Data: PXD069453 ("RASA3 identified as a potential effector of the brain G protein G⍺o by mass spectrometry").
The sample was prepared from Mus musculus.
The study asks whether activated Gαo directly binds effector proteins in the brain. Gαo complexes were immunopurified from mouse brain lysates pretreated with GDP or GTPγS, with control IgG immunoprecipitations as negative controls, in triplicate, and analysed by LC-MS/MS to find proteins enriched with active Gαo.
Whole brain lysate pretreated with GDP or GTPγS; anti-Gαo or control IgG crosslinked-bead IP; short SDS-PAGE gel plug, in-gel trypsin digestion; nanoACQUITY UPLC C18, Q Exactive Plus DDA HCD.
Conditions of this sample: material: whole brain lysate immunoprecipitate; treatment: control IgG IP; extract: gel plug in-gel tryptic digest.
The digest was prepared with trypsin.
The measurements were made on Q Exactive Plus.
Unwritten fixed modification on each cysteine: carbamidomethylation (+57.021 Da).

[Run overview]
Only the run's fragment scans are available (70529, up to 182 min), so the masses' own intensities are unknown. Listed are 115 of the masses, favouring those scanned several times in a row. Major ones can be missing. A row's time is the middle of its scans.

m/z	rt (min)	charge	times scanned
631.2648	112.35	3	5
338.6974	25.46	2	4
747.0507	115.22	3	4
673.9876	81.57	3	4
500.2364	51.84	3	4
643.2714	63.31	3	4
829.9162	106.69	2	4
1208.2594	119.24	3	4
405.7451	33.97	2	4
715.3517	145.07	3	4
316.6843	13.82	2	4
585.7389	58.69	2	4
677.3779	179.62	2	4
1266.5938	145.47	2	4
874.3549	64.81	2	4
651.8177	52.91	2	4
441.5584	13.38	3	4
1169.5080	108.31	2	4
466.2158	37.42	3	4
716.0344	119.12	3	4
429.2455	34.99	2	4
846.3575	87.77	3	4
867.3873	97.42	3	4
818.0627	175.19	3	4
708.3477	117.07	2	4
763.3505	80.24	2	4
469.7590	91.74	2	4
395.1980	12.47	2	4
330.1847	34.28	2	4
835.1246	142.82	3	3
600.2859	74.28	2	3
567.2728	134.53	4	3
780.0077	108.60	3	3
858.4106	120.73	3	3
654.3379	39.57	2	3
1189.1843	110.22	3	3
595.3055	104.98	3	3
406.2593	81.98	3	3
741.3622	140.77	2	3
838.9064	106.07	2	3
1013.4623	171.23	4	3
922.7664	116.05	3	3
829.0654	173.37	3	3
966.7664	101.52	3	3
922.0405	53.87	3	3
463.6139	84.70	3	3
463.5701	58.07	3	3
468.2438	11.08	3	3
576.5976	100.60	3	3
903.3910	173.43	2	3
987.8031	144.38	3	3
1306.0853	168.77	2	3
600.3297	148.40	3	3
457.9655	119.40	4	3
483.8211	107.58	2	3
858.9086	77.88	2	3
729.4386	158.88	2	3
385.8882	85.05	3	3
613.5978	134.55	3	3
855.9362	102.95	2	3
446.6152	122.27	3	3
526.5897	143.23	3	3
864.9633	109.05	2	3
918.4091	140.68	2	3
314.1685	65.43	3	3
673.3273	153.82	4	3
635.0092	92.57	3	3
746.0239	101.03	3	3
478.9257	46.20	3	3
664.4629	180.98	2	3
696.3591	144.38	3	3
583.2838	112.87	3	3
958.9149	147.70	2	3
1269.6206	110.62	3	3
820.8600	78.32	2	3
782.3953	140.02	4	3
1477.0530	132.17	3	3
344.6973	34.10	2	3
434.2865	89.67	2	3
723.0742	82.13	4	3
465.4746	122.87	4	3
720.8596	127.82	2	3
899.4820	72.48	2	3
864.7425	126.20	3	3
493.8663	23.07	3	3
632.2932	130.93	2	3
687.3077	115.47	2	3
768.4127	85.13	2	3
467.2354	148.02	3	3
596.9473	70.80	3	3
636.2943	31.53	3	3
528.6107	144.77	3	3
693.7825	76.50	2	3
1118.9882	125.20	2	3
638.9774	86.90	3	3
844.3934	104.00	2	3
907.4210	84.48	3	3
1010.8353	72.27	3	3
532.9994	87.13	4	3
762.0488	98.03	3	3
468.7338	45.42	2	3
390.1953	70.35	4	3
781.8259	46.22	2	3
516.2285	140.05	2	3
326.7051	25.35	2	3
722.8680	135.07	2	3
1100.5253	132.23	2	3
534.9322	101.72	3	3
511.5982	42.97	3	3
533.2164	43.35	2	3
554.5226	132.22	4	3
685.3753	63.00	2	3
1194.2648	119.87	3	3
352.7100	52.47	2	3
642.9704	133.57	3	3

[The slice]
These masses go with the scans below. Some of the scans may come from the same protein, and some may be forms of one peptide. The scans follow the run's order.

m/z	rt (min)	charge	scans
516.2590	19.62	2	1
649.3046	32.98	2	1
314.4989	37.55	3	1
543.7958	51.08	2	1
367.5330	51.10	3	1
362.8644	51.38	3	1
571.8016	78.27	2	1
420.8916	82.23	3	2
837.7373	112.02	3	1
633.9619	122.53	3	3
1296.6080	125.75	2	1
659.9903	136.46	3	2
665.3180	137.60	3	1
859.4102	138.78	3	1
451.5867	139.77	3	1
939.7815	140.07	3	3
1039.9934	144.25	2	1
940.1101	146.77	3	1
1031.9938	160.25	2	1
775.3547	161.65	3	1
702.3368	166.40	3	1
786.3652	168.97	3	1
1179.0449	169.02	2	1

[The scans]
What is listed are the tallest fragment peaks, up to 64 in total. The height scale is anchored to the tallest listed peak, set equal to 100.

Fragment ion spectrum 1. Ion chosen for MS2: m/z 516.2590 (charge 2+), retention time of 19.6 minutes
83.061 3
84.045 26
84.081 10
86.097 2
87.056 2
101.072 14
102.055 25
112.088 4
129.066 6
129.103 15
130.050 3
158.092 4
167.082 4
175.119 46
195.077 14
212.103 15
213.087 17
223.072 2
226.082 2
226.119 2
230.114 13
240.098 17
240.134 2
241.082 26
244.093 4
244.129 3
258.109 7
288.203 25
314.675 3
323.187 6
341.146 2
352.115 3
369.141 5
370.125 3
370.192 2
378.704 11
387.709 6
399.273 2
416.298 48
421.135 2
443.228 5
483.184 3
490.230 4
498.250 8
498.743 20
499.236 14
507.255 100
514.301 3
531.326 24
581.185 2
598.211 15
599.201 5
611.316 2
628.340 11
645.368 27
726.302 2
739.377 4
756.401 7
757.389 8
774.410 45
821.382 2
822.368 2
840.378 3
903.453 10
Best candidate: QEENDKLR
Probability correct: 0.99
Protein: Spectrin alpha chain, non-erythrocytic 1 (Sptan1, P16546)
Annotated peaks: {"y(1)": 175.119, "y(2)": 288.203, "y(3)": 416.298, "y(4)": 531.326, "y(5)": 645.368, "y(5)²⁺": 323.187, "y(6)": 774.410, "y(6)²⁺": 387.709, "y(7)": 903.453, "b(2)": 258.109, "y(1)-NH3": 158.092, "y(3)-NH3": 399.273, "y(4)-NH3": 514.301, "y(5)-NH3": 628.340, "y(5)-NH3²⁺": 314.675, "y(6)-H2O": 756.401, "y(6)-NH3": 757.389, "y(6)-H2O²⁺": 378.704, "y(7)-H2O²⁺": 443.228, "b(2)-H2O": 240.098, "b(2)-NH3": 241.082, "b(3)-H2O": 369.141, "b(3)-NH3": 370.125, "b(4)-H2O": 483.184, "b(5)-H2O": 598.211, "b(6)-H2O": 726.302, "b(7)-NH3": 840.378, "a(1)": 101.072, "a(2)": 230.114, "prec-H2O²⁺": 507.255, "internal EN-H2O": 226.082, "internal EN": 244.093, "internal DK": 244.129, "E-H2O immonium": 84.045, "K-NH3 immonium": 84.081, "L/I immonium": 86.097, "N immonium": 87.056, "E immonium": 102.055, "R-NH3 immonium": 112.088}

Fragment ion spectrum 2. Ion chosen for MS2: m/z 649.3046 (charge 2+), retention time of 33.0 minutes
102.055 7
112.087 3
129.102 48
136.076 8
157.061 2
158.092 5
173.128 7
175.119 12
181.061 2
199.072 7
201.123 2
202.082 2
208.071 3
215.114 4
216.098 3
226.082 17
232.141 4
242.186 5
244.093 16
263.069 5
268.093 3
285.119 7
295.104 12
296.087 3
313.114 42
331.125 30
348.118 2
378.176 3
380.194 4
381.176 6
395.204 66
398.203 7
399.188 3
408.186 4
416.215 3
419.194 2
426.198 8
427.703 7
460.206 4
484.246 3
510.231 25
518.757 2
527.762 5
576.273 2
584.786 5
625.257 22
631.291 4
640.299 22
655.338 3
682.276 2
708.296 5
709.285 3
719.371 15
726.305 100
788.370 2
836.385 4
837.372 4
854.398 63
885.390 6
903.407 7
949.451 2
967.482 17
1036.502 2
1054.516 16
Best candidate: ENSLKTDDYGR
Probability correct: 0.99
Protein: Spectrin alpha chain, non-erythrocytic 1 (Sptan1, P16546)
Annotated peaks: {"y(1)": 175.119, "y(2)": 232.141, "y(3)": 395.204, "y(4)": 510.231, "y(5)": 625.257, "y(6)": 726.305, "y(7)": 854.398, "y(7)²⁺": 427.703, "y(8)": 967.482, "y(8)²⁺": 484.246, "y(9)": 1054.516, "y(9)²⁺": 527.762, "y(10)²⁺": 584.786, "b(2)": 244.093, "b(3)": 331.125, "b(8)": 903.407, "y(1)-NH3": 158.092, "y(2)-NH3": 215.114, "y(3)-NH3": 378.176, "y(6)-H2O": 708.296, "y(6)-NH3": 709.285, "y(7)-H2O": 836.385, "y(7)-NH3": 837.372, "y(7)-NH3²⁺": 419.194, "y(9)-H2O": 1036.502, "y(9)-H2O²⁺": 518.757, "y(10)-NH3²⁺": 576.273, "b(2)-H2O": 226.082, "b(3)-H2O": 313.114, "b(4)-H2O": 426.198, "b(6)-H2O": 655.338, "b(8)-H2O": 885.390, "a(1)": 102.055, "a(2)": 216.098, "prec-H2O²⁺": 640.299, "internal SL-CO": 173.128, "internal SL": 201.123, "internal NS": 202.082, "internal LK": 242.186, "internal KTDD": 460.206, "R-NH3 immonium": 112.087, "Y immonium": 136.076}

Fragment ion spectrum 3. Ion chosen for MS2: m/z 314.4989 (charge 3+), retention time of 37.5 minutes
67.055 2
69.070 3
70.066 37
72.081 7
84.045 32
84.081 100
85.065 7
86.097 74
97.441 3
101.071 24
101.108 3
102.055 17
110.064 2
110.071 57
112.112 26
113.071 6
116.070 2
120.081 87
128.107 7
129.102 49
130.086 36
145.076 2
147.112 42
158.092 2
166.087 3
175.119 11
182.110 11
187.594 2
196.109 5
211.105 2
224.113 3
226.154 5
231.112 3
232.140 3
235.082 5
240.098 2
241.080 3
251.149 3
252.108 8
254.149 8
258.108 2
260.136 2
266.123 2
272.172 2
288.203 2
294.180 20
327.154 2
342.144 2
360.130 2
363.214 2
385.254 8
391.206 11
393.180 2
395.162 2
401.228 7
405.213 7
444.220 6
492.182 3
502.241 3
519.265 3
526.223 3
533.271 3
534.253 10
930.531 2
Best candidate: (+26)-LNHQEFK
Probability correct: 0.85
Other possibilities: another sequence or form, 0.15
Protein: Spectrin alpha chain, non-erythrocytic 1 (Sptan1, P16546)
Annotated peaks: {"y(1)": 147.112, "y(2)": 294.180, "b(2)": 254.149, "b(3)": 391.206, "b(3)²⁺": 196.109, "b(4)": 519.265, "b(4)²⁺": 260.136, "y(1)-H2O": 129.102, "y(1)-NH3": 130.086, "y(3)-H2O": 405.213, "y(4)-H2O": 533.271, "y(4)-NH3": 534.253, "y(6)-NH3²⁺": 393.180, "b(3)-NH3²⁺": 187.594, "b(4)-NH3": 502.241, "a(1)": 112.112, "a(2)": 226.154, "a(3)": 363.214, "internal NH-CO": 224.113, "internal QE-H2O": 240.098, "internal NH": 252.108, "internal QE": 258.108, "internal HQ": 266.123, "E-H2O immonium": 84.045, "K-NH3 immonium": 84.081, "L/I immonium": 86.097, "Q immonium": 101.071, "K immonium": 101.108, "E immonium": 102.055, "H immonium": 110.071, "F immonium": 120.081}

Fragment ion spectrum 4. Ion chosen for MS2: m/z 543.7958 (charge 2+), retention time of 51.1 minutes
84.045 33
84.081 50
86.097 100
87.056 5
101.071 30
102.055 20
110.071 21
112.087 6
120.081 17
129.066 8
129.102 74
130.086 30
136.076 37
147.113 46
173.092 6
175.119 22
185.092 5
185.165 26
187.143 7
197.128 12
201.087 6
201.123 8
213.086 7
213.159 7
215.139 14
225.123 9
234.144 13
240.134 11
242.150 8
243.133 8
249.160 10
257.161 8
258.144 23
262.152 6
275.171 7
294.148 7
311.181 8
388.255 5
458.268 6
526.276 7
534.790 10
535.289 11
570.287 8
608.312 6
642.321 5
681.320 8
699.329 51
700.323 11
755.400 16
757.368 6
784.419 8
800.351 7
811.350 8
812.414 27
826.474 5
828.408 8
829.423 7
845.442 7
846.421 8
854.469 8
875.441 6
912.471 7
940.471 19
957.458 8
Best candidate: (ac)-ERELELQK
Probability correct: 0.25
Other possibilities: another sequence or form, 0.75
Protein: Spectrin alpha chain, non-erythrocytic 1 (Sptan1, P16546), if the peptide is right
Annotated peaks: {"y(1)": 147.113, "y(2)": 275.171, "y(3)": 388.255, "y(7)²⁺": 458.268, "b(4)": 570.287, "b(5)": 699.329, "b(6)": 812.414, "b(7)": 940.471, "y(1)-H2O": 129.102, "y(1)-NH3": 130.086, "y(2)-H2O": 257.161, "y(2)-NH3": 258.144, "b(5)-H2O": 681.320, "a(6)": 784.419, "a(7)": 912.471, "prec-H2O²⁺": 534.790, "E-H2O immonium": 84.045, "K-NH3 immonium": 84.081, "L/I immonium": 86.097, "Q immonium": 101.071, "E immonium": 102.055, "R-NH3 immonium": 112.087, "prec-H2O²⁺ M+1": 535.289}

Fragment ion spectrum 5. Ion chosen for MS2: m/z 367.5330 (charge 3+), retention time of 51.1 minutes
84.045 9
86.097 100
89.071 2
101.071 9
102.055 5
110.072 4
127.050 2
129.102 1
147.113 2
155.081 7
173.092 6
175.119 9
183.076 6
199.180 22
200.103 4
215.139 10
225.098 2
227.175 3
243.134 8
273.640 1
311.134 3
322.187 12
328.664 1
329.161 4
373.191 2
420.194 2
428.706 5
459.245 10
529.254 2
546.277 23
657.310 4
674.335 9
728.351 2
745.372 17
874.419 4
Best candidate: LLEAQSHFR
Probability correct: 0.99
Protein: Spectrin alpha chain, non-erythrocytic 1 (Sptan1, P16546)
Annotated peaks: {"y(1)": 175.119, "y(2)": 322.187, "y(3)": 459.245, "y(4)": 546.277, "y(4)²⁺": 273.640, "y(5)": 674.335, "y(6)": 745.372, "y(6)²⁺": 373.191, "y(7)": 874.419, "b(2)": 227.175, "y(4)-NH3": 529.254, "y(5)-NH3": 657.310, "y(5)-H2O²⁺": 328.664, "y(5)-NH3²⁺": 329.161, "y(6)-NH3": 728.351, "y(7)-H2O²⁺": 428.706, "a(2)": 199.180, "internal AQ": 200.103, "internal LE-CO": 215.139, "internal SH": 225.098, "internal LE": 243.134, "E-H2O immonium": 84.045, "L/I immonium": 86.097, "Q immonium": 101.071, "E immonium": 102.055, "H immonium": 110.072}

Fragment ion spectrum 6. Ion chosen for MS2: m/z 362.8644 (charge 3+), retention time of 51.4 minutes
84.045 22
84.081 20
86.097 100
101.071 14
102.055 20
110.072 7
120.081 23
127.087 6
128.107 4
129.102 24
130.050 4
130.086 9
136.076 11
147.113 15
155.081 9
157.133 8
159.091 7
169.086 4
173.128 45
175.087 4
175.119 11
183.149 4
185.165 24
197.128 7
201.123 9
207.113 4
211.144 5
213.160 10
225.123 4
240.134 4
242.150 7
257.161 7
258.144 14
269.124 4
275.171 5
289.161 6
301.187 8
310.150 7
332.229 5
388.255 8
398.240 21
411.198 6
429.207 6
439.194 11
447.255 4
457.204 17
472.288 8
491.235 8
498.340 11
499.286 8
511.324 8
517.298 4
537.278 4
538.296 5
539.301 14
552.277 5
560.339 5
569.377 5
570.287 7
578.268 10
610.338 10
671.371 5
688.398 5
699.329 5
Best candidate: (ac)-ERELELQK
Probability correct: 0.70
Other possibilities: another sequence or form, 0.30
Protein: Spectrin alpha chain, non-erythrocytic 1 (Sptan1, P16546), if the peptide is right
Annotated peaks: {"y(1)": 147.113, "y(2)": 275.171, "y(3)": 388.255, "y(4)": 517.298, "b(3)": 457.204, "b(4)": 570.287, "b(5)": 699.329, "y(1)-H2O": 129.102, "y(1)-NH3": 130.086, "y(2)-H2O": 257.161, "y(2)-NH3": 258.144, "y(4)-H2O": 499.286, "b(2)-H2O": 310.150, "b(3)-H2O": 439.194, "b(4)-H2O": 552.277, "a(3)": 429.207, "E-H2O immonium": 84.045, "K-NH3 immonium": 84.081, "L/I immonium": 86.097, "Q immonium": 101.071, "E immonium": 102.055}

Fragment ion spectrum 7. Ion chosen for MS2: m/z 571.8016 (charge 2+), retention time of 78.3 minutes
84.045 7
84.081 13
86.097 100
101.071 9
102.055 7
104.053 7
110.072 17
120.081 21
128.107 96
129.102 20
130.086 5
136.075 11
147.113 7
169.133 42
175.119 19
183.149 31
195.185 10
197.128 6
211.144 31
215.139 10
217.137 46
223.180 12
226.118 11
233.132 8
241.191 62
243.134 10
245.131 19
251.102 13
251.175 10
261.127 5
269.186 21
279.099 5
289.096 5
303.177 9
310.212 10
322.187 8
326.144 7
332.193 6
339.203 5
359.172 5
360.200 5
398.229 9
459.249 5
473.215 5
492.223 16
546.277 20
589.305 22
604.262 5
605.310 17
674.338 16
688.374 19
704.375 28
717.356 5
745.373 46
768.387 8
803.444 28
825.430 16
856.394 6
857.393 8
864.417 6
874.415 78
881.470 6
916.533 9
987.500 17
Relative to scan 5, this peptide measures about 42.01 Da heavier. Recurring here: scan 5's y(1), y(2), y(3), y(4), y(5), y(6) and y(7). Moved by the same mass: that scan's b(2) to 269.186.
Best candidate: (ac)-LLEAQSHFR
Probability correct: 0.75
Other possibilities: another sequence or form, 0.25
Protein: Spectrin alpha chain, non-erythrocytic 1 (Sptan1, P16546), if the peptide is right
Annotated peaks: {"y(1)": 175.119, "y(2)": 322.187, "y(3)": 459.249, "y(4)": 546.277, "y(5)": 674.338, "y(6)": 745.373, "y(7)": 874.415, "y(8)": 987.500, "b(2)": 269.186, "b(3)": 398.229, "y(7)-NH3": 857.393, "b(2)-H2O": 251.175, "a(1)": 128.107, "a(2)": 241.191, "internal LE-CO": 215.139, "internal LE": 243.134, "E-H2O immonium": 84.045, "L/I immonium": 86.097, "Q immonium": 101.071, "E immonium": 102.055, "H immonium": 110.072, "F immonium": 120.081}

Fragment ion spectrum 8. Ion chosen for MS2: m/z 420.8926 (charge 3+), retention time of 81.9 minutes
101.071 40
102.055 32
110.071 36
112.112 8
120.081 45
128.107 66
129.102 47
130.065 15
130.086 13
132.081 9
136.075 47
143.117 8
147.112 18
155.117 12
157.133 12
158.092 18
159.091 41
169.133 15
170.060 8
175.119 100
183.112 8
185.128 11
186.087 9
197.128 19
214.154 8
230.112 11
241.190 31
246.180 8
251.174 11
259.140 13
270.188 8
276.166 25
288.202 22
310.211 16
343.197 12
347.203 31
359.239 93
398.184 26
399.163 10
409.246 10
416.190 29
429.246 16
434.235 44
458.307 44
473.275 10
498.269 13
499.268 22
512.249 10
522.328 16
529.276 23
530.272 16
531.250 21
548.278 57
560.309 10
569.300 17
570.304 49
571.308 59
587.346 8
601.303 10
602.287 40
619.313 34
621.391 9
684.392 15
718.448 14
Best candidate: WTQLLANSATR
Probability correct: 0.90
Protein: Spectrin alpha chain, non-erythrocytic 1 (Sptan1, P16546)
Annotated peaks: {"y(1)": 175.119, "y(2)": 276.166, "y(3)": 347.203, "y(4)": 434.235, "y(5)": 548.278, "y(6)": 619.313, "b(3)": 416.190, "b(4)": 529.276, "y(1)-NH3": 158.092, "y(2)-NH3": 259.140, "y(5)-H2O": 530.272, "y(5)-NH3": 531.250, "y(6)-H2O": 601.303, "y(6)-NH3": 602.287, "b(3)-H2O": 398.184, "b(3)-NH3": 399.163, "b(4)-NH3": 512.249, "internal TQL": 343.197, "Q immonium": 101.071, "W immonium": 159.091}

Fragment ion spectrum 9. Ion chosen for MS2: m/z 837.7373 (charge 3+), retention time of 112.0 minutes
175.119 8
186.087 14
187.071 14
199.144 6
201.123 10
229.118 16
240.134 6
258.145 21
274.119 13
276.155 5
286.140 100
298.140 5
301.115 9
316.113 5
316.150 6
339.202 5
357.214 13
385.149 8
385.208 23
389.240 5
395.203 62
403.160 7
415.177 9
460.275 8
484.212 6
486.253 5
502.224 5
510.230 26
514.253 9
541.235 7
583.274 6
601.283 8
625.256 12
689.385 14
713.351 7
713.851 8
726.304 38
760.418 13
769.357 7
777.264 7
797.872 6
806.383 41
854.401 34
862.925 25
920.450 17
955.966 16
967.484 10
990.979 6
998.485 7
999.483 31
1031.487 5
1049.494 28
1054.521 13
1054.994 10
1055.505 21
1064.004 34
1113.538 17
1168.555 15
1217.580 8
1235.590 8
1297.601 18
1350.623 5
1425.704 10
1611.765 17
Relative to scan 2, the neutral mass is about 1213.60 Da heavier. The peaks in common include that scan's y(1), y(3), y(4), y(5), y(6), y(7), y(8) and y(9).
Best candidate: ADVVESWIGEKENSLKTDDYGR
Probability correct: 0.99
Protein: Spectrin alpha chain, non-erythrocytic 1 (Sptan1, P16546)
Annotated peaks: {"y(1)": 175.119, "y(3)": 395.203, "y(4)": 510.230, "y(5)": 625.256, "y(6)": 726.304, "y(7)": 854.401, "y(8)": 967.484, "y(9)": 1054.521, "y(10)": 1168.555, "y(11)": 1297.601, "y(12)": 1425.704, "y(12)²⁺": 713.351, "y(14)": 1611.765, "y(14)²⁺": 806.383, "y(15)²⁺": 862.925, "y(16)²⁺": 955.966, "y(17)²⁺": 999.483, "y(18)²⁺": 1064.004, "y(19)²⁺": 1113.538, "b(2)": 187.071, "b(3)": 286.140, "b(4)": 385.208, "b(5)": 514.253, "b(6)": 601.283, "y(14)-NH3²⁺": 797.872, "y(18)-H2O²⁺": 1054.994, "b(6)-H2O": 583.274, "b(7)-H2O": 769.357, "a(3)": 258.145, "a(4)": 357.214, "a(5)": 486.253, "internal VV": 199.144, "internal SL": 201.123, "internal VE": 229.118, "internal SW": 274.119, "internal VES-H2O": 298.140, "internal VES": 316.150, "internal ESW-H2O": 385.149, "internal ESW": 403.160, "y(12)²⁺ M+1": 713.851, "y(18)-H2O²⁺ M+1": 1055.505}

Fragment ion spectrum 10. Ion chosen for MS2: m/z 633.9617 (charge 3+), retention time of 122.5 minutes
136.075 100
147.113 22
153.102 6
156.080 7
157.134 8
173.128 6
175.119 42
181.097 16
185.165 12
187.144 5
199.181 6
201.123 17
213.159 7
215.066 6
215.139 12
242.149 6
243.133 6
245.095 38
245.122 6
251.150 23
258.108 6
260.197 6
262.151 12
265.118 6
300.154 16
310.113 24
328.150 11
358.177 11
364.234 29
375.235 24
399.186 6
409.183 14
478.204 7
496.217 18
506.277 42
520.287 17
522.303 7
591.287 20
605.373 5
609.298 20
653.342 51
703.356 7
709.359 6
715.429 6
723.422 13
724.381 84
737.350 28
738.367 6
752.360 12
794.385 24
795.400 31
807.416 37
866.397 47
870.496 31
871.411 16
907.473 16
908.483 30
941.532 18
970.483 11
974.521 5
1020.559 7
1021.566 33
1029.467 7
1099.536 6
Best candidate: DGHVSLQEYM(ox)AFMISR
Probability correct: 0.99
Protein: Spectrin alpha chain, non-erythrocytic 1 (Sptan1, P16546)
Annotated peaks: {"y(1)": 175.119, "y(2)": 262.151, "y(3)": 375.235, "y(4)": 506.277, "y(5)": 653.342, "y(6)": 724.381, "y(7)": 871.411, "b(3)": 310.113, "b(4)": 409.183, "b(5)": 496.217, "b(6)": 609.298, "b(7)": 737.350, "b(8)": 866.397, "b(9)": 1029.467, "y(2)-NH3": 245.122, "y(7)-CH4SO": 807.416, "y(8)-CH4SO": 970.483, "b(5)-H2O": 478.204, "b(6)-H2O": 591.287, "a(7)": 709.359, "internal SL-CO": 173.128, "internal SL": 201.123, "internal LQ": 242.149, "internal QE": 258.108, "Y immonium": 136.075}

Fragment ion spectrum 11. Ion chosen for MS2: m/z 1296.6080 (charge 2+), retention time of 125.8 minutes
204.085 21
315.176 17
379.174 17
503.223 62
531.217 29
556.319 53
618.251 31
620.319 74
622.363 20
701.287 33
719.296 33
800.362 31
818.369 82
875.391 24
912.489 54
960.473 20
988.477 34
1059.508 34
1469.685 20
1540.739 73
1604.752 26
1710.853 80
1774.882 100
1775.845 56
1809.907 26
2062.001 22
Best candidate: YTEHSTVGLAQQWDQLDQLGM(ox)R
Probability correct: 0.90
Protein: Spectrin alpha chain, non-erythrocytic 1 (Sptan1, P16546)
Annotated peaks: {"y(3)": 379.174, "y(5)": 620.319, "y(13)": 1604.752, "y(18)": 2062.001, "b(4)": 531.217, "b(5)": 618.251, "b(6)": 719.296, "b(7)": 818.369, "b(8)": 875.391, "b(9)": 988.477, "b(10)": 1059.508, "y(3)-CH4SO": 315.176, "y(5)-CH4SO": 556.319, "y(8)-CH4SO": 912.489, "y(15)-CH4SO": 1710.853, "b(6)-H2O": 701.287, "b(7)-H2O": 800.362, "a(4)": 503.223, "a(9)": 960.473}

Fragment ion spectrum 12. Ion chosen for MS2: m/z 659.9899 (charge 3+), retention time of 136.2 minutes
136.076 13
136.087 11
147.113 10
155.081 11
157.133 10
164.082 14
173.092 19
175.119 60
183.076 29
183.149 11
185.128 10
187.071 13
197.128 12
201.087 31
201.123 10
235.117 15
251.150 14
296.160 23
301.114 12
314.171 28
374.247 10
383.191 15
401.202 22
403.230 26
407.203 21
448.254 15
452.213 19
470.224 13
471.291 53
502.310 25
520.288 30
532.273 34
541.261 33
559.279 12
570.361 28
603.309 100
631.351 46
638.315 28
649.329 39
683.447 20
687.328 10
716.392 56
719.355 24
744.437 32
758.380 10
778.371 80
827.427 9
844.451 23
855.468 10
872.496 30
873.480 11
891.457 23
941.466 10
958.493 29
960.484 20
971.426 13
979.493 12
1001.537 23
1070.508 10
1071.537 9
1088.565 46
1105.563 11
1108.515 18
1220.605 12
Best candidate: (+26)-SSLSSAQADFNQLAELDR
Probability correct: 0.90
Protein: Spectrin alpha chain, non-erythrocytic 1 (Sptan1, P16546)
Annotated peaks: {"y(1)": 175.119, "y(3)": 403.230, "y(4)": 532.273, "y(5)": 603.309, "y(6)": 716.392, "y(7)": 844.451, "y(8)": 958.493, "y(9)": 1105.563, "b(2)": 201.087, "b(3)": 314.171, "b(4)": 401.202, "b(7)": 687.328, "y(7)-NH3": 827.427, "y(8)-NH3": 941.466, "b(2)-H2O": 183.076, "b(3)-H2O": 296.160, "b(4)-H2O": 383.191, "b(5)-H2O": 470.224, "b(6)-H2O": 541.261, "a(2)": 173.092, "internal LA-CO": 157.133, "internal LA": 185.128, "internal AD": 187.071, "internal SL": 201.123}

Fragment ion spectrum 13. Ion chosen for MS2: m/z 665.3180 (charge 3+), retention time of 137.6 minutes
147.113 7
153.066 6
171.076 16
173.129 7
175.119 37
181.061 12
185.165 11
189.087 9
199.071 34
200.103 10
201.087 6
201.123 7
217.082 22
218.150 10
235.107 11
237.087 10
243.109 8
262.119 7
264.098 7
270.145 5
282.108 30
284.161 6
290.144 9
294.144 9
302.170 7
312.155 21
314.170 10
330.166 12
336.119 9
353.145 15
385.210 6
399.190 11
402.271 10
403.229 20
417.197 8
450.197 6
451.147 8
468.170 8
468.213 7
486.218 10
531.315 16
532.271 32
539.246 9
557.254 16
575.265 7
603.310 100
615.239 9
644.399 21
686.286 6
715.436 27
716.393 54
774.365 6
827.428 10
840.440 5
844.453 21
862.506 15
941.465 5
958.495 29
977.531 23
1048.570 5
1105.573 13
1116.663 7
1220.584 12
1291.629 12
Relative to scan 12, this peptide measures about 15.98 Da heavier. The peaks in common include scan 12's y(1), y(3), y(4), y(5), y(6), y(7), y(8) and y(9). Moved by the same mass: scan 12's b(4) to 417.197.
Best candidate: (ac)-SSLSSAQADFNQLAELDR
Probability correct: 0.85
Other possibilities: another sequence or form, 0.15
Protein: Spectrin alpha chain, non-erythrocytic 1 (Sptan1, P16546)
Annotated peaks: {"y(1)": 175.119, "y(2)": 290.144, "y(3)": 403.229, "y(4)": 532.271, "y(5)": 603.310, "y(6)": 716.393, "y(7)": 844.453, "y(8)": 958.495, "y(9)": 1105.573, "y(10)": 1220.584, "y(11)": 1291.629, "b(2)": 217.082, "b(3)": 330.166, "b(4)": 417.197, "b(6)": 575.265, "b(8)": 774.365, "y(7)-NH3": 827.428, "y(8)-NH3": 941.465, "b(2)-H2O": 199.071, "b(3)-H2O": 312.155, "b(4)-H2O": 399.190, "b(5)-H2O": 486.218, "b(6)-H2O": 557.254, "a(2)": 189.087, "a(3)": 302.170, "internal SL-CO": 173.129, "internal AQ": 200.103, "internal AE": 201.087, "internal SL": 201.123, "internal NQ": 243.109, "internal FN": 262.119, "internal LAE": 314.170}

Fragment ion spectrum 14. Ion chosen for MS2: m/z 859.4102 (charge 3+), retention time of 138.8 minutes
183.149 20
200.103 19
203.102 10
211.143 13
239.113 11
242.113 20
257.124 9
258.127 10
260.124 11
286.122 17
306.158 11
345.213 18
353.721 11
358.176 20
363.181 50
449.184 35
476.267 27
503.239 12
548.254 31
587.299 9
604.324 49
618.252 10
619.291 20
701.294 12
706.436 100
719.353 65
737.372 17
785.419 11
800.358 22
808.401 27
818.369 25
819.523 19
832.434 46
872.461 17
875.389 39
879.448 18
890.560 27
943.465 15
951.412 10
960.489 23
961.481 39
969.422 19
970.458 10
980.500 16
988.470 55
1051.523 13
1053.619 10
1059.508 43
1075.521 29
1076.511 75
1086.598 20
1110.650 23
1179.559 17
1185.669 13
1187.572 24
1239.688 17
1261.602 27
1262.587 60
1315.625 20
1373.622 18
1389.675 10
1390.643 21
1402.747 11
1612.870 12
Compared with scan 11, this peptide measures about 15.99 Da lighter. The peaks in common include that scan's b(5), b(7), b(8), b(9) and b(10). Moved by the same mass: scan 11's y(3) to 363.181, y(5) to 604.324.
Best candidate: YTEHSTVGLAQQWDQLDQLGMR
Probability correct: 0.99
Protein: Spectrin alpha chain, non-erythrocytic 1 (Sptan1, P16546)
Annotated peaks: {"y(2)": 306.158, "y(3)": 363.181, "y(4)": 476.267, "y(5)": 604.324, "y(6)": 719.353, "y(7)": 832.434, "y(8)": 960.489, "y(9)": 1075.521, "y(10)": 1261.602, "b(5)": 618.252, "b(7)": 818.369, "b(8)": 875.389, "b(9)": 988.470, "b(10)": 1059.508, "b(11)": 1187.572, "b(12)": 1315.625, "y(5)-NH3": 587.299, "y(8)-NH3": 943.465, "b(6)-H2O": 701.294, "b(7)-H2O": 800.358, "b(9)-H2O": 970.458, "internal AQ": 200.103, "internal QQ": 257.124}

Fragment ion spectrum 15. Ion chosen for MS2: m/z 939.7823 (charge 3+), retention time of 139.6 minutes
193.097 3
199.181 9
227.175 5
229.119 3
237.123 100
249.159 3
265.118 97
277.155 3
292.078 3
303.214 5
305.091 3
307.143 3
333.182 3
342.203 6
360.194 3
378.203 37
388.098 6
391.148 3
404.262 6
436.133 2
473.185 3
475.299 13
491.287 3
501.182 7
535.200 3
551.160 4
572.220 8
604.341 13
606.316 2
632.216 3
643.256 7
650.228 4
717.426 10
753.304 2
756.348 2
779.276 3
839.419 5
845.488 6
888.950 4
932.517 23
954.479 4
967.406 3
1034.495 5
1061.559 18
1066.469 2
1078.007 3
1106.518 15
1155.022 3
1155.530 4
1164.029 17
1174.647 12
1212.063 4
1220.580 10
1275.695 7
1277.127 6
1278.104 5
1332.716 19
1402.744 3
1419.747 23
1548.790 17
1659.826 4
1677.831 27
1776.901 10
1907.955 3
Best candidate: TYLLDGSCMVEESGTLESQLEATKR
Probability correct: 0.99
Protein: Spectrin alpha chain, non-erythrocytic 1 (Sptan1, P16546)
Annotated peaks: {"y(2)": 303.214, "y(3)": 404.262, "y(4)": 475.299, "y(5)": 604.341, "y(6)": 717.426, "y(7)": 845.488, "y(8)": 932.517, "y(9)": 1061.559, "y(10)": 1174.647, "y(11)": 1275.695, "y(12)": 1332.716, "y(13)": 1419.747, "y(14)": 1548.790, "y(15)": 1677.831, "y(15)²⁺": 839.419, "y(16)": 1776.901, "y(16)²⁺": 888.950, "y(17)": 1907.955, "y(17)²⁺": 954.479, "y(18)²⁺": 1034.495, "y(19)²⁺": 1078.007, "y(20)²⁺": 1106.518, "y(21)²⁺": 1164.029, "y(22)²⁺": 1220.580, "b(2)": 265.118, "b(3)": 378.203, "b(4)": 491.287, "b(5)": 606.316, "y(15)-H2O": 1659.826, "y(21)-H2O²⁺": 1155.022, "y(22)-NH3²⁺": 1212.063, "b(3)-H2O": 360.194, "a(2)": 237.123, "internal LL-CO": 199.181, "internal LL": 227.175, "internal LD": 229.119, "internal YL-CO": 249.159, "internal YL": 277.155, "internal CM": 292.078, "internal GSC": 305.091, "internal LLD": 342.203, "internal CMV": 391.148, "internal GSCM": 436.133, "y(21)-H2O²⁺ M+1": 1155.530}

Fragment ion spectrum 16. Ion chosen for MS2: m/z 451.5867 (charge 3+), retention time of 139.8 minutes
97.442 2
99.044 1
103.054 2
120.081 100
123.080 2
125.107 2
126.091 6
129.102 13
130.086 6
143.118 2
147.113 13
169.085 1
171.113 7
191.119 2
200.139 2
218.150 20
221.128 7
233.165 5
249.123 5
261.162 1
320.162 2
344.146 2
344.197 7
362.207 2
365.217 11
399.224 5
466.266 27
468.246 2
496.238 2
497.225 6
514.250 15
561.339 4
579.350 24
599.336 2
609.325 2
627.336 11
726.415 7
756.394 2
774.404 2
Best candidate: (ac)-KVEDLFLTFAK
Probability correct: 0.90
Protein: Spectrin alpha chain, non-erythrocytic 1 (Sptan1, P16546)
Annotated peaks: {"y(1)": 147.113, "y(2)": 218.150, "y(3)": 365.217, "y(4)": 466.266, "y(5)": 579.350, "y(6)": 726.415, "b(1)": 171.113, "b(3)": 399.224, "b(4)": 514.250, "b(5)": 627.336, "b(6)": 774.404, "y(1)-H2O": 129.102, "y(1)-NH3": 130.086, "y(2)-H2O": 200.139, "y(5)-H2O": 561.339, "b(4)-H2O": 496.238, "b(4)-NH3": 497.225, "b(5)-H2O": 609.325, "b(6)-H2O": 756.394, "a(1)": 143.118, "a(5)": 599.336, "internal TF-CO": 221.128, "internal LF-CO": 233.165, "internal TF": 249.123, "internal LF": 261.162, "internal TFA": 320.162, "internal VED": 344.146, "internal FLT-H2O": 344.197, "internal FLT": 362.207, "F immonium": 120.081}

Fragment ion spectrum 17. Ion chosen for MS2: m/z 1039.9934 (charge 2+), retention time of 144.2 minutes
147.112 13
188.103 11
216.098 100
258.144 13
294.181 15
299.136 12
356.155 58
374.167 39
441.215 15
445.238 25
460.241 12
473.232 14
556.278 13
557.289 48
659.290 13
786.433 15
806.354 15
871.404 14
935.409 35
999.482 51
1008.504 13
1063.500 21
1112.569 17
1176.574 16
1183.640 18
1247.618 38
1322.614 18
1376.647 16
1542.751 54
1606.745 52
Best candidate: NTTGVTEEALKEFSMM(ox)FK
Probability correct: 0.85
Other possibilities: NTTGVTEEALKEFSM(ox)MFK, 0.10
Protein: Spectrin alpha chain, non-erythrocytic 1 (Sptan1, P16546)
Annotated peaks, assuming the first: {"y(1)": 147.112, "y(2)": 294.181, "y(3)": 441.215, "y(5)": 659.290, "y(6)": 806.354, "y(7)": 935.409, "y(8)": 1063.500, "y(9)": 1176.574, "y(10)": 1247.618, "y(11)": 1376.647, "y(13)": 1606.745, "b(2)": 216.098, "b(4)": 374.167, "b(5)": 473.232, "y(7)-CH4SO": 871.404, "y(13)-CH4SO": 1542.751, "b(3)-H2O": 299.136, "b(4)-H2O": 356.155, "b(6)-H2O": 556.278, "a(2)": 188.103, "a(5)": 445.238, "internal KE": 258.144}

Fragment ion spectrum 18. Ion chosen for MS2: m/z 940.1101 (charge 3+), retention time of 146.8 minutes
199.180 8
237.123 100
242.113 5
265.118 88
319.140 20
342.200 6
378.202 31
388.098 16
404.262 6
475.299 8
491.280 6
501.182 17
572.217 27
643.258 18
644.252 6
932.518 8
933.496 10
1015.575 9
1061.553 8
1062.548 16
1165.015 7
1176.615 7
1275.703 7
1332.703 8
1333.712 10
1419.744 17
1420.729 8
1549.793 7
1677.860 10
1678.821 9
Best candidate: TYLLDGSCMVEESGTLESQ(deam)LEATKR
Probability correct: 0.45
Other possibilities: TYLLDGSCMVEESGTLESQLEATKR isolated at M+1, 0.30; another sequence or form, 0.25
Protein: Spectrin alpha chain, non-erythrocytic 1 (Sptan1, P16546), if the peptide is right
Annotated peaks, assuming the first: {"y(3)": 404.262, "y(4)": 475.299, "y(8)": 933.496, "y(9)": 1062.548, "y(12)": 1333.712, "y(13)": 1420.729, "y(14)": 1549.793, "y(15)": 1678.821, "b(2)": 265.118, "b(3)": 378.202, "b(4)": 491.280, "a(2)": 237.123, "internal LLD": 342.200}

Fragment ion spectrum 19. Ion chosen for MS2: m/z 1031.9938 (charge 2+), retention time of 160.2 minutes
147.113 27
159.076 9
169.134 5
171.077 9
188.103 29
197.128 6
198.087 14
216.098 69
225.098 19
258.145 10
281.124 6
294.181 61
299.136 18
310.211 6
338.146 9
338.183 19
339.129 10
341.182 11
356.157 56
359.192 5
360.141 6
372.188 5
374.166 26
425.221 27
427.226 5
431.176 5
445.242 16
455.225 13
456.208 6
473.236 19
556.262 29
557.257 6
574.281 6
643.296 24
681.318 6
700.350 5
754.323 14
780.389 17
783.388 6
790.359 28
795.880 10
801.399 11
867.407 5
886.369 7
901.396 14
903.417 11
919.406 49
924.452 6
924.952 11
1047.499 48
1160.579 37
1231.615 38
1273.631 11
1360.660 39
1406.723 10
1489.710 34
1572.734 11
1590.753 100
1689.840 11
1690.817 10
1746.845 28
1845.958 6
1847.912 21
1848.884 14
Against scan 17, the neutral mass is about 16.00 Da lighter. Recurring here: scan 17's b(2), b(4), b(5), y(1) and y(2). Shifted by that mass: scan 17's y(3) to 425.221, y(5) to 643.296, y(6) to 790.359, y(7) to 919.406, y(8) to 1047.499.
Best candidate: NTTGVTEEALKEFSMMFK
Probability correct: 0.99
Protein: Spectrin alpha chain, non-erythrocytic 1 (Sptan1, P16546)
Annotated peaks: {"y(1)": 147.113, "y(2)": 294.181, "y(3)": 425.221, "y(4)": 556.262, "y(5)": 643.296, "y(6)": 790.359, "y(7)": 919.406, "y(8)": 1047.499, "y(9)": 1160.579, "y(10)": 1231.615, "y(11)": 1360.660, "y(12)": 1489.710, "y(13)": 1590.753, "y(13)²⁺": 795.880, "y(14)": 1689.840, "y(15)": 1746.845, "y(16)": 1847.912, "y(16)²⁺": 924.452, "b(2)": 216.098, "b(4)": 374.166, "b(5)": 473.236, "b(6)": 574.281, "b(9)": 903.417, "b(12)": 1273.631, "y(7)-H2O": 901.396, "y(13)-H2O": 1572.734, "b(2)-H2O": 198.087, "b(3)-H2O": 299.136, "b(4)-H2O": 356.157, "b(5)-H2O": 455.225, "b(5)-NH3": 456.208, "b(6)-NH3": 557.257, "b(9)-NH3": 886.369, "a(2)": 188.103, "a(5)": 445.242, "internal TG": 159.076, "internal KE": 258.145, "internal TTGV": 359.192, "internal TEE": 360.141, "internal TEEA": 431.176, "y(16)²⁺ M+1": 924.952}

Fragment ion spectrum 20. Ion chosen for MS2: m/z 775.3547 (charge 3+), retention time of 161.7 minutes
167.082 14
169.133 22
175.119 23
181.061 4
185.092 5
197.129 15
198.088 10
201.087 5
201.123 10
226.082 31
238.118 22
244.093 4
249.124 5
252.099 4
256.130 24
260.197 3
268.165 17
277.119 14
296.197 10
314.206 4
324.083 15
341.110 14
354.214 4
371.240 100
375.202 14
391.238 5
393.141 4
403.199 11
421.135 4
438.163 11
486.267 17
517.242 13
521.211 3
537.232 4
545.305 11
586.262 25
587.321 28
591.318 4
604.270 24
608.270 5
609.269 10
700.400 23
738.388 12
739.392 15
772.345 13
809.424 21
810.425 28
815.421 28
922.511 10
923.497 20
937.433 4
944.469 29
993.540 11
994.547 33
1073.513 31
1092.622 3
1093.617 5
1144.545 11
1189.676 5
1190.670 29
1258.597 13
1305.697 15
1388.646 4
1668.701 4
Best candidate: (+26)-ASAFNSWFENAEEDLTDPVR
Probability correct: 0.90
Protein: Spectrin alpha chain, non-erythrocytic 1 (Sptan1, P16546)
Annotated peaks: {"y(1)": 175.119, "y(3)": 371.240, "y(4)": 486.267, "y(5)": 587.321, "y(6)": 700.400, "y(7)": 815.421, "y(8)": 944.469, "y(9)": 1073.513, "y(10)": 1144.545, "y(11)": 1258.597, "b(2)": 185.092, "b(3)": 256.130, "b(4)": 403.199, "b(5)": 517.242, "b(6)": 604.270, "b(8)": 937.433, "y(3)-NH3": 354.214, "b(2)-H2O": 167.082, "b(3)-H2O": 238.118, "b(6)-H2O": 586.262, "b(7)-H2O": 772.345, "a(4)": 375.202, "internal PV-CO": 169.133, "internal PV": 197.129, "internal AE": 201.087, "internal EN-H2O": 226.082, "internal EN": 244.093, "internal FE-CO": 249.124, "internal FE": 277.119}

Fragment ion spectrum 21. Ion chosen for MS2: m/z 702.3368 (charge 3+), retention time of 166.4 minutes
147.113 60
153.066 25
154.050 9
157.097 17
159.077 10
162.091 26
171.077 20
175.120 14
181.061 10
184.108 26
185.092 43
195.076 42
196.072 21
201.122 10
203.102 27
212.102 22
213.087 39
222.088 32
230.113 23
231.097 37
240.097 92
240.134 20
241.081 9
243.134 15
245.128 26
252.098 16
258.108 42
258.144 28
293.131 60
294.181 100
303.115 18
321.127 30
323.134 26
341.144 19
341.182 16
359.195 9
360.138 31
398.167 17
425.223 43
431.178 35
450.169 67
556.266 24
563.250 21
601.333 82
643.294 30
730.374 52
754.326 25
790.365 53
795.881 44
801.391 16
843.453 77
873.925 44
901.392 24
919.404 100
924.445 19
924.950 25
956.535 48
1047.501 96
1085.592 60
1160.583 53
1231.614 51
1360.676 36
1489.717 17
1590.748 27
Against scan 19, the neutral mass is about 42.02 Da heavier. Recurring here: scan 19's y(8), y(9), y(10), y(11), y(12), y(13), y(13)²⁺ and y(16)²⁺. Moved by the same mass: scan 19's b(2) to 258.108.
Best candidate: (ac)-NTTGVTEEALKEFSMMFK
Probability correct: 0.85
Other possibilities: another sequence or form, 0.15
Protein: Spectrin alpha chain, non-erythrocytic 1 (Sptan1, P16546)
Annotated peaks: {"y(1)": 147.113, "y(2)": 294.181, "y(3)": 425.223, "y(4)": 556.266, "y(5)": 643.294, "y(6)": 790.365, "y(7)": 919.404, "y(8)": 1047.501, "y(9)": 1160.583, "y(10)": 1231.614, "y(11)": 1360.676, "y(12)": 1489.717, "y(13)": 1590.748, "y(13)²⁺": 795.881, "y(15)²⁺": 873.925, "y(16)²⁺": 924.445, "b(2)": 258.108, "y(7)-H2O": 901.392, "b(2)-H2O": 240.097, "b(2)-NH3": 241.081, "b(3)-H2O": 341.144, "b(4)-H2O": 398.167, "a(2)": 230.113, "internal GV": 157.097, "internal TG": 159.077, "internal TT-H2O": 185.092, "internal VT": 201.122, "internal TT": 203.102, "internal TE-H2O": 213.087, "internal TE": 231.097, "internal KE-H2O": 240.134, "internal KE": 258.144, "internal TTGV": 359.195, "internal TEE": 360.138, "internal TEEA": 431.178, "y(16)²⁺ M+1": 924.950}

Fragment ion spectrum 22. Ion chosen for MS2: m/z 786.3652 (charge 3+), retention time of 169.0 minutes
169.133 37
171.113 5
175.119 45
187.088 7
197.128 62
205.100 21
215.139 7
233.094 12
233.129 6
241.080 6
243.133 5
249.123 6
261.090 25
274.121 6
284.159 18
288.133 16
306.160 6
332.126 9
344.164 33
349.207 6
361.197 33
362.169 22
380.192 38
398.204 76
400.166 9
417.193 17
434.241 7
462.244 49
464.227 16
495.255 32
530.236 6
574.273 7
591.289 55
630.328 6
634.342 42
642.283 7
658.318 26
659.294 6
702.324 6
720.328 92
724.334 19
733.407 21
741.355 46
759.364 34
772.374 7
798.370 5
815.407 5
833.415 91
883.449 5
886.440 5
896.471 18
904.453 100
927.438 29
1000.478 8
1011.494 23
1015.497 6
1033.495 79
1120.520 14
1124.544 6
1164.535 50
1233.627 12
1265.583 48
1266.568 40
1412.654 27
Best candidate: (+26)-VASNPYTWFTMEALEETWR
Probability correct: 0.85
Other possibilities: another sequence or form, 0.15
Protein: Spectrin alpha chain, non-erythrocytic 1 (Sptan1, P16546)
Annotated peaks: {"y(1)": 175.119, "y(2)": 361.197, "y(3)": 462.244, "y(4)": 591.289, "y(5)": 720.328, "y(6)": 833.415, "y(7)": 904.453, "y(8)": 1033.495, "y(9)": 1164.535, "y(10)": 1265.583, "y(11)": 1412.654, "b(2)": 197.128, "b(3)": 284.159, "b(4)": 398.204, "b(5)": 495.255, "b(6)": 658.318, "b(7)": 759.364, "y(5)-H2O": 702.324, "y(6)-H2O": 815.407, "y(7)-H2O": 886.440, "b(4)-H2O": 380.192, "b(7)-H2O": 741.355, "b(8)-H2O": 927.438, "a(2)": 169.133, "a(6)": 630.328, "internal TM-CO": 205.100, "internal LE-CO": 215.139, "internal TM": 233.094, "internal LE": 243.133, "internal FT": 249.123, "internal ME": 261.090, "internal TW": 288.133, "internal MEA": 332.126, "internal PYT": 362.169}

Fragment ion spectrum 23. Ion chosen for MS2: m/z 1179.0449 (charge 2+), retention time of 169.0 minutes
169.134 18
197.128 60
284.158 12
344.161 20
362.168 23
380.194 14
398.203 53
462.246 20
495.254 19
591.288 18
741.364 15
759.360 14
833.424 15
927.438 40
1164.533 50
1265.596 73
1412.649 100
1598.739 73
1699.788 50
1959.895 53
Same neutral mass as scan 22, in a different charge state and at about the same time. Shared peaks include scan 22's b(5), b(7), y(3), y(4), y(6), y(9), y(10) and y(11).
Best candidate: (+26)-VASNPYTWFTMEALEETWR
Probability correct: 0.90
Protein: Spectrin alpha chain, non-erythrocytic 1 (Sptan1, P16546)
Annotated peaks: {"y(3)": 462.246, "y(4)": 591.288, "y(6)": 833.424, "y(9)": 1164.533, "y(10)": 1265.596, "y(11)": 1412.649, "y(12)": 1598.739, "y(13)": 1699.788, "y(15)": 1959.895, "b(2)": 197.128, "b(3)": 284.158, "b(4)": 398.203, "b(5)": 495.254, "b(7)": 759.360, "b(4)-H2O": 380.194, "b(7)-H2O": 741.364, "b(8)-H2O": 927.438, "a(2)": 169.134, "internal PYT-H2O": 344.161, "internal PYT": 362.168}

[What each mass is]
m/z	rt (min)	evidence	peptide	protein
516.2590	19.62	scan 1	QEENDKLR	Sptan1
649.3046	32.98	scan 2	ENSLKTDDYGR	Sptan1
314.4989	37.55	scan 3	(+26)-LNHQEFK	Sptan1
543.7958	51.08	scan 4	(ac)-ERELELQK (only a guess)	Sptan1, if the peptide is right
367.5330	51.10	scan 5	LLEAQSHFR	Sptan1
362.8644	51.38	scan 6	(ac)-ERELELQK (uncertain)	Sptan1, if the peptide is right
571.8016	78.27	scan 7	(ac)-LLEAQSHFR (uncertain)	Sptan1, if the peptide is right
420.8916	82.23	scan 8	WTQLLANSATR	Sptan1
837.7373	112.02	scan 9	ADVVESWIGEKENSLKTDDYGR	Sptan1
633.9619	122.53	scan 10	DGHVSLQEYM(ox)AFMISR	Sptan1
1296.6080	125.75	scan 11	YTEHSTVGLAQQWDQLDQLGM(ox)R	Sptan1
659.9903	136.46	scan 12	(+26)-SSLSSAQADFNQLAELDR	Sptan1
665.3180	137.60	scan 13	(ac)-SSLSSAQADFNQLAELDR	Sptan1
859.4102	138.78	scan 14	YTEHSTVGLAQQWDQLDQLGMR	Sptan1
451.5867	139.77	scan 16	(ac)-KVEDLFLTFAK	Sptan1
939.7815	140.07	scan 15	TYLLDGSCMVEESGTLESQLEATKR	Sptan1
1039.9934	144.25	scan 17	NTTGVTEEALKEFSMM(ox)FK (site uncertain)	Sptan1
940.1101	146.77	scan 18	TYLLDGSCMVEESGTLESQ(deam)LEATKR (only a guess)	Sptan1, if the peptide is right
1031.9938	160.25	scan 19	NTTGVTEEALKEFSMMFK	Sptan1
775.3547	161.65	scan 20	(+26)-ASAFNSWFENAEEDLTDPVR	Sptan1
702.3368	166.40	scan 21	(ac)-NTTGVTEEALKEFSMMFK	Sptan1
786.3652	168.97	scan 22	(+26)-VASNPYTWFTMEALEETWR	Sptan1
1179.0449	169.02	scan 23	(+26)-VASNPYTWFTMEALEETWR	Sptan1

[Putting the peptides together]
- Scans 1, 2, 3, 5, 8, 9, 10, 11, 12, 13, 14, 15, 16, 17, 19, 20, 21, 22 and 23: 14 peptides of Spectrin alpha chain, non-erythrocytic 1 (Sptan1, P16546). These scans cover residues 1985-2006, 2065-2075, 2079-2098, 2100-2119, 2138-2155, 2162-2180, 2200-2207, 2226-2250, 2282-2303, 2316-2333, 2343-2349 and 2383-2398 of its 2472 residues. Scans 4, 6, 7 and 18 may belong here too.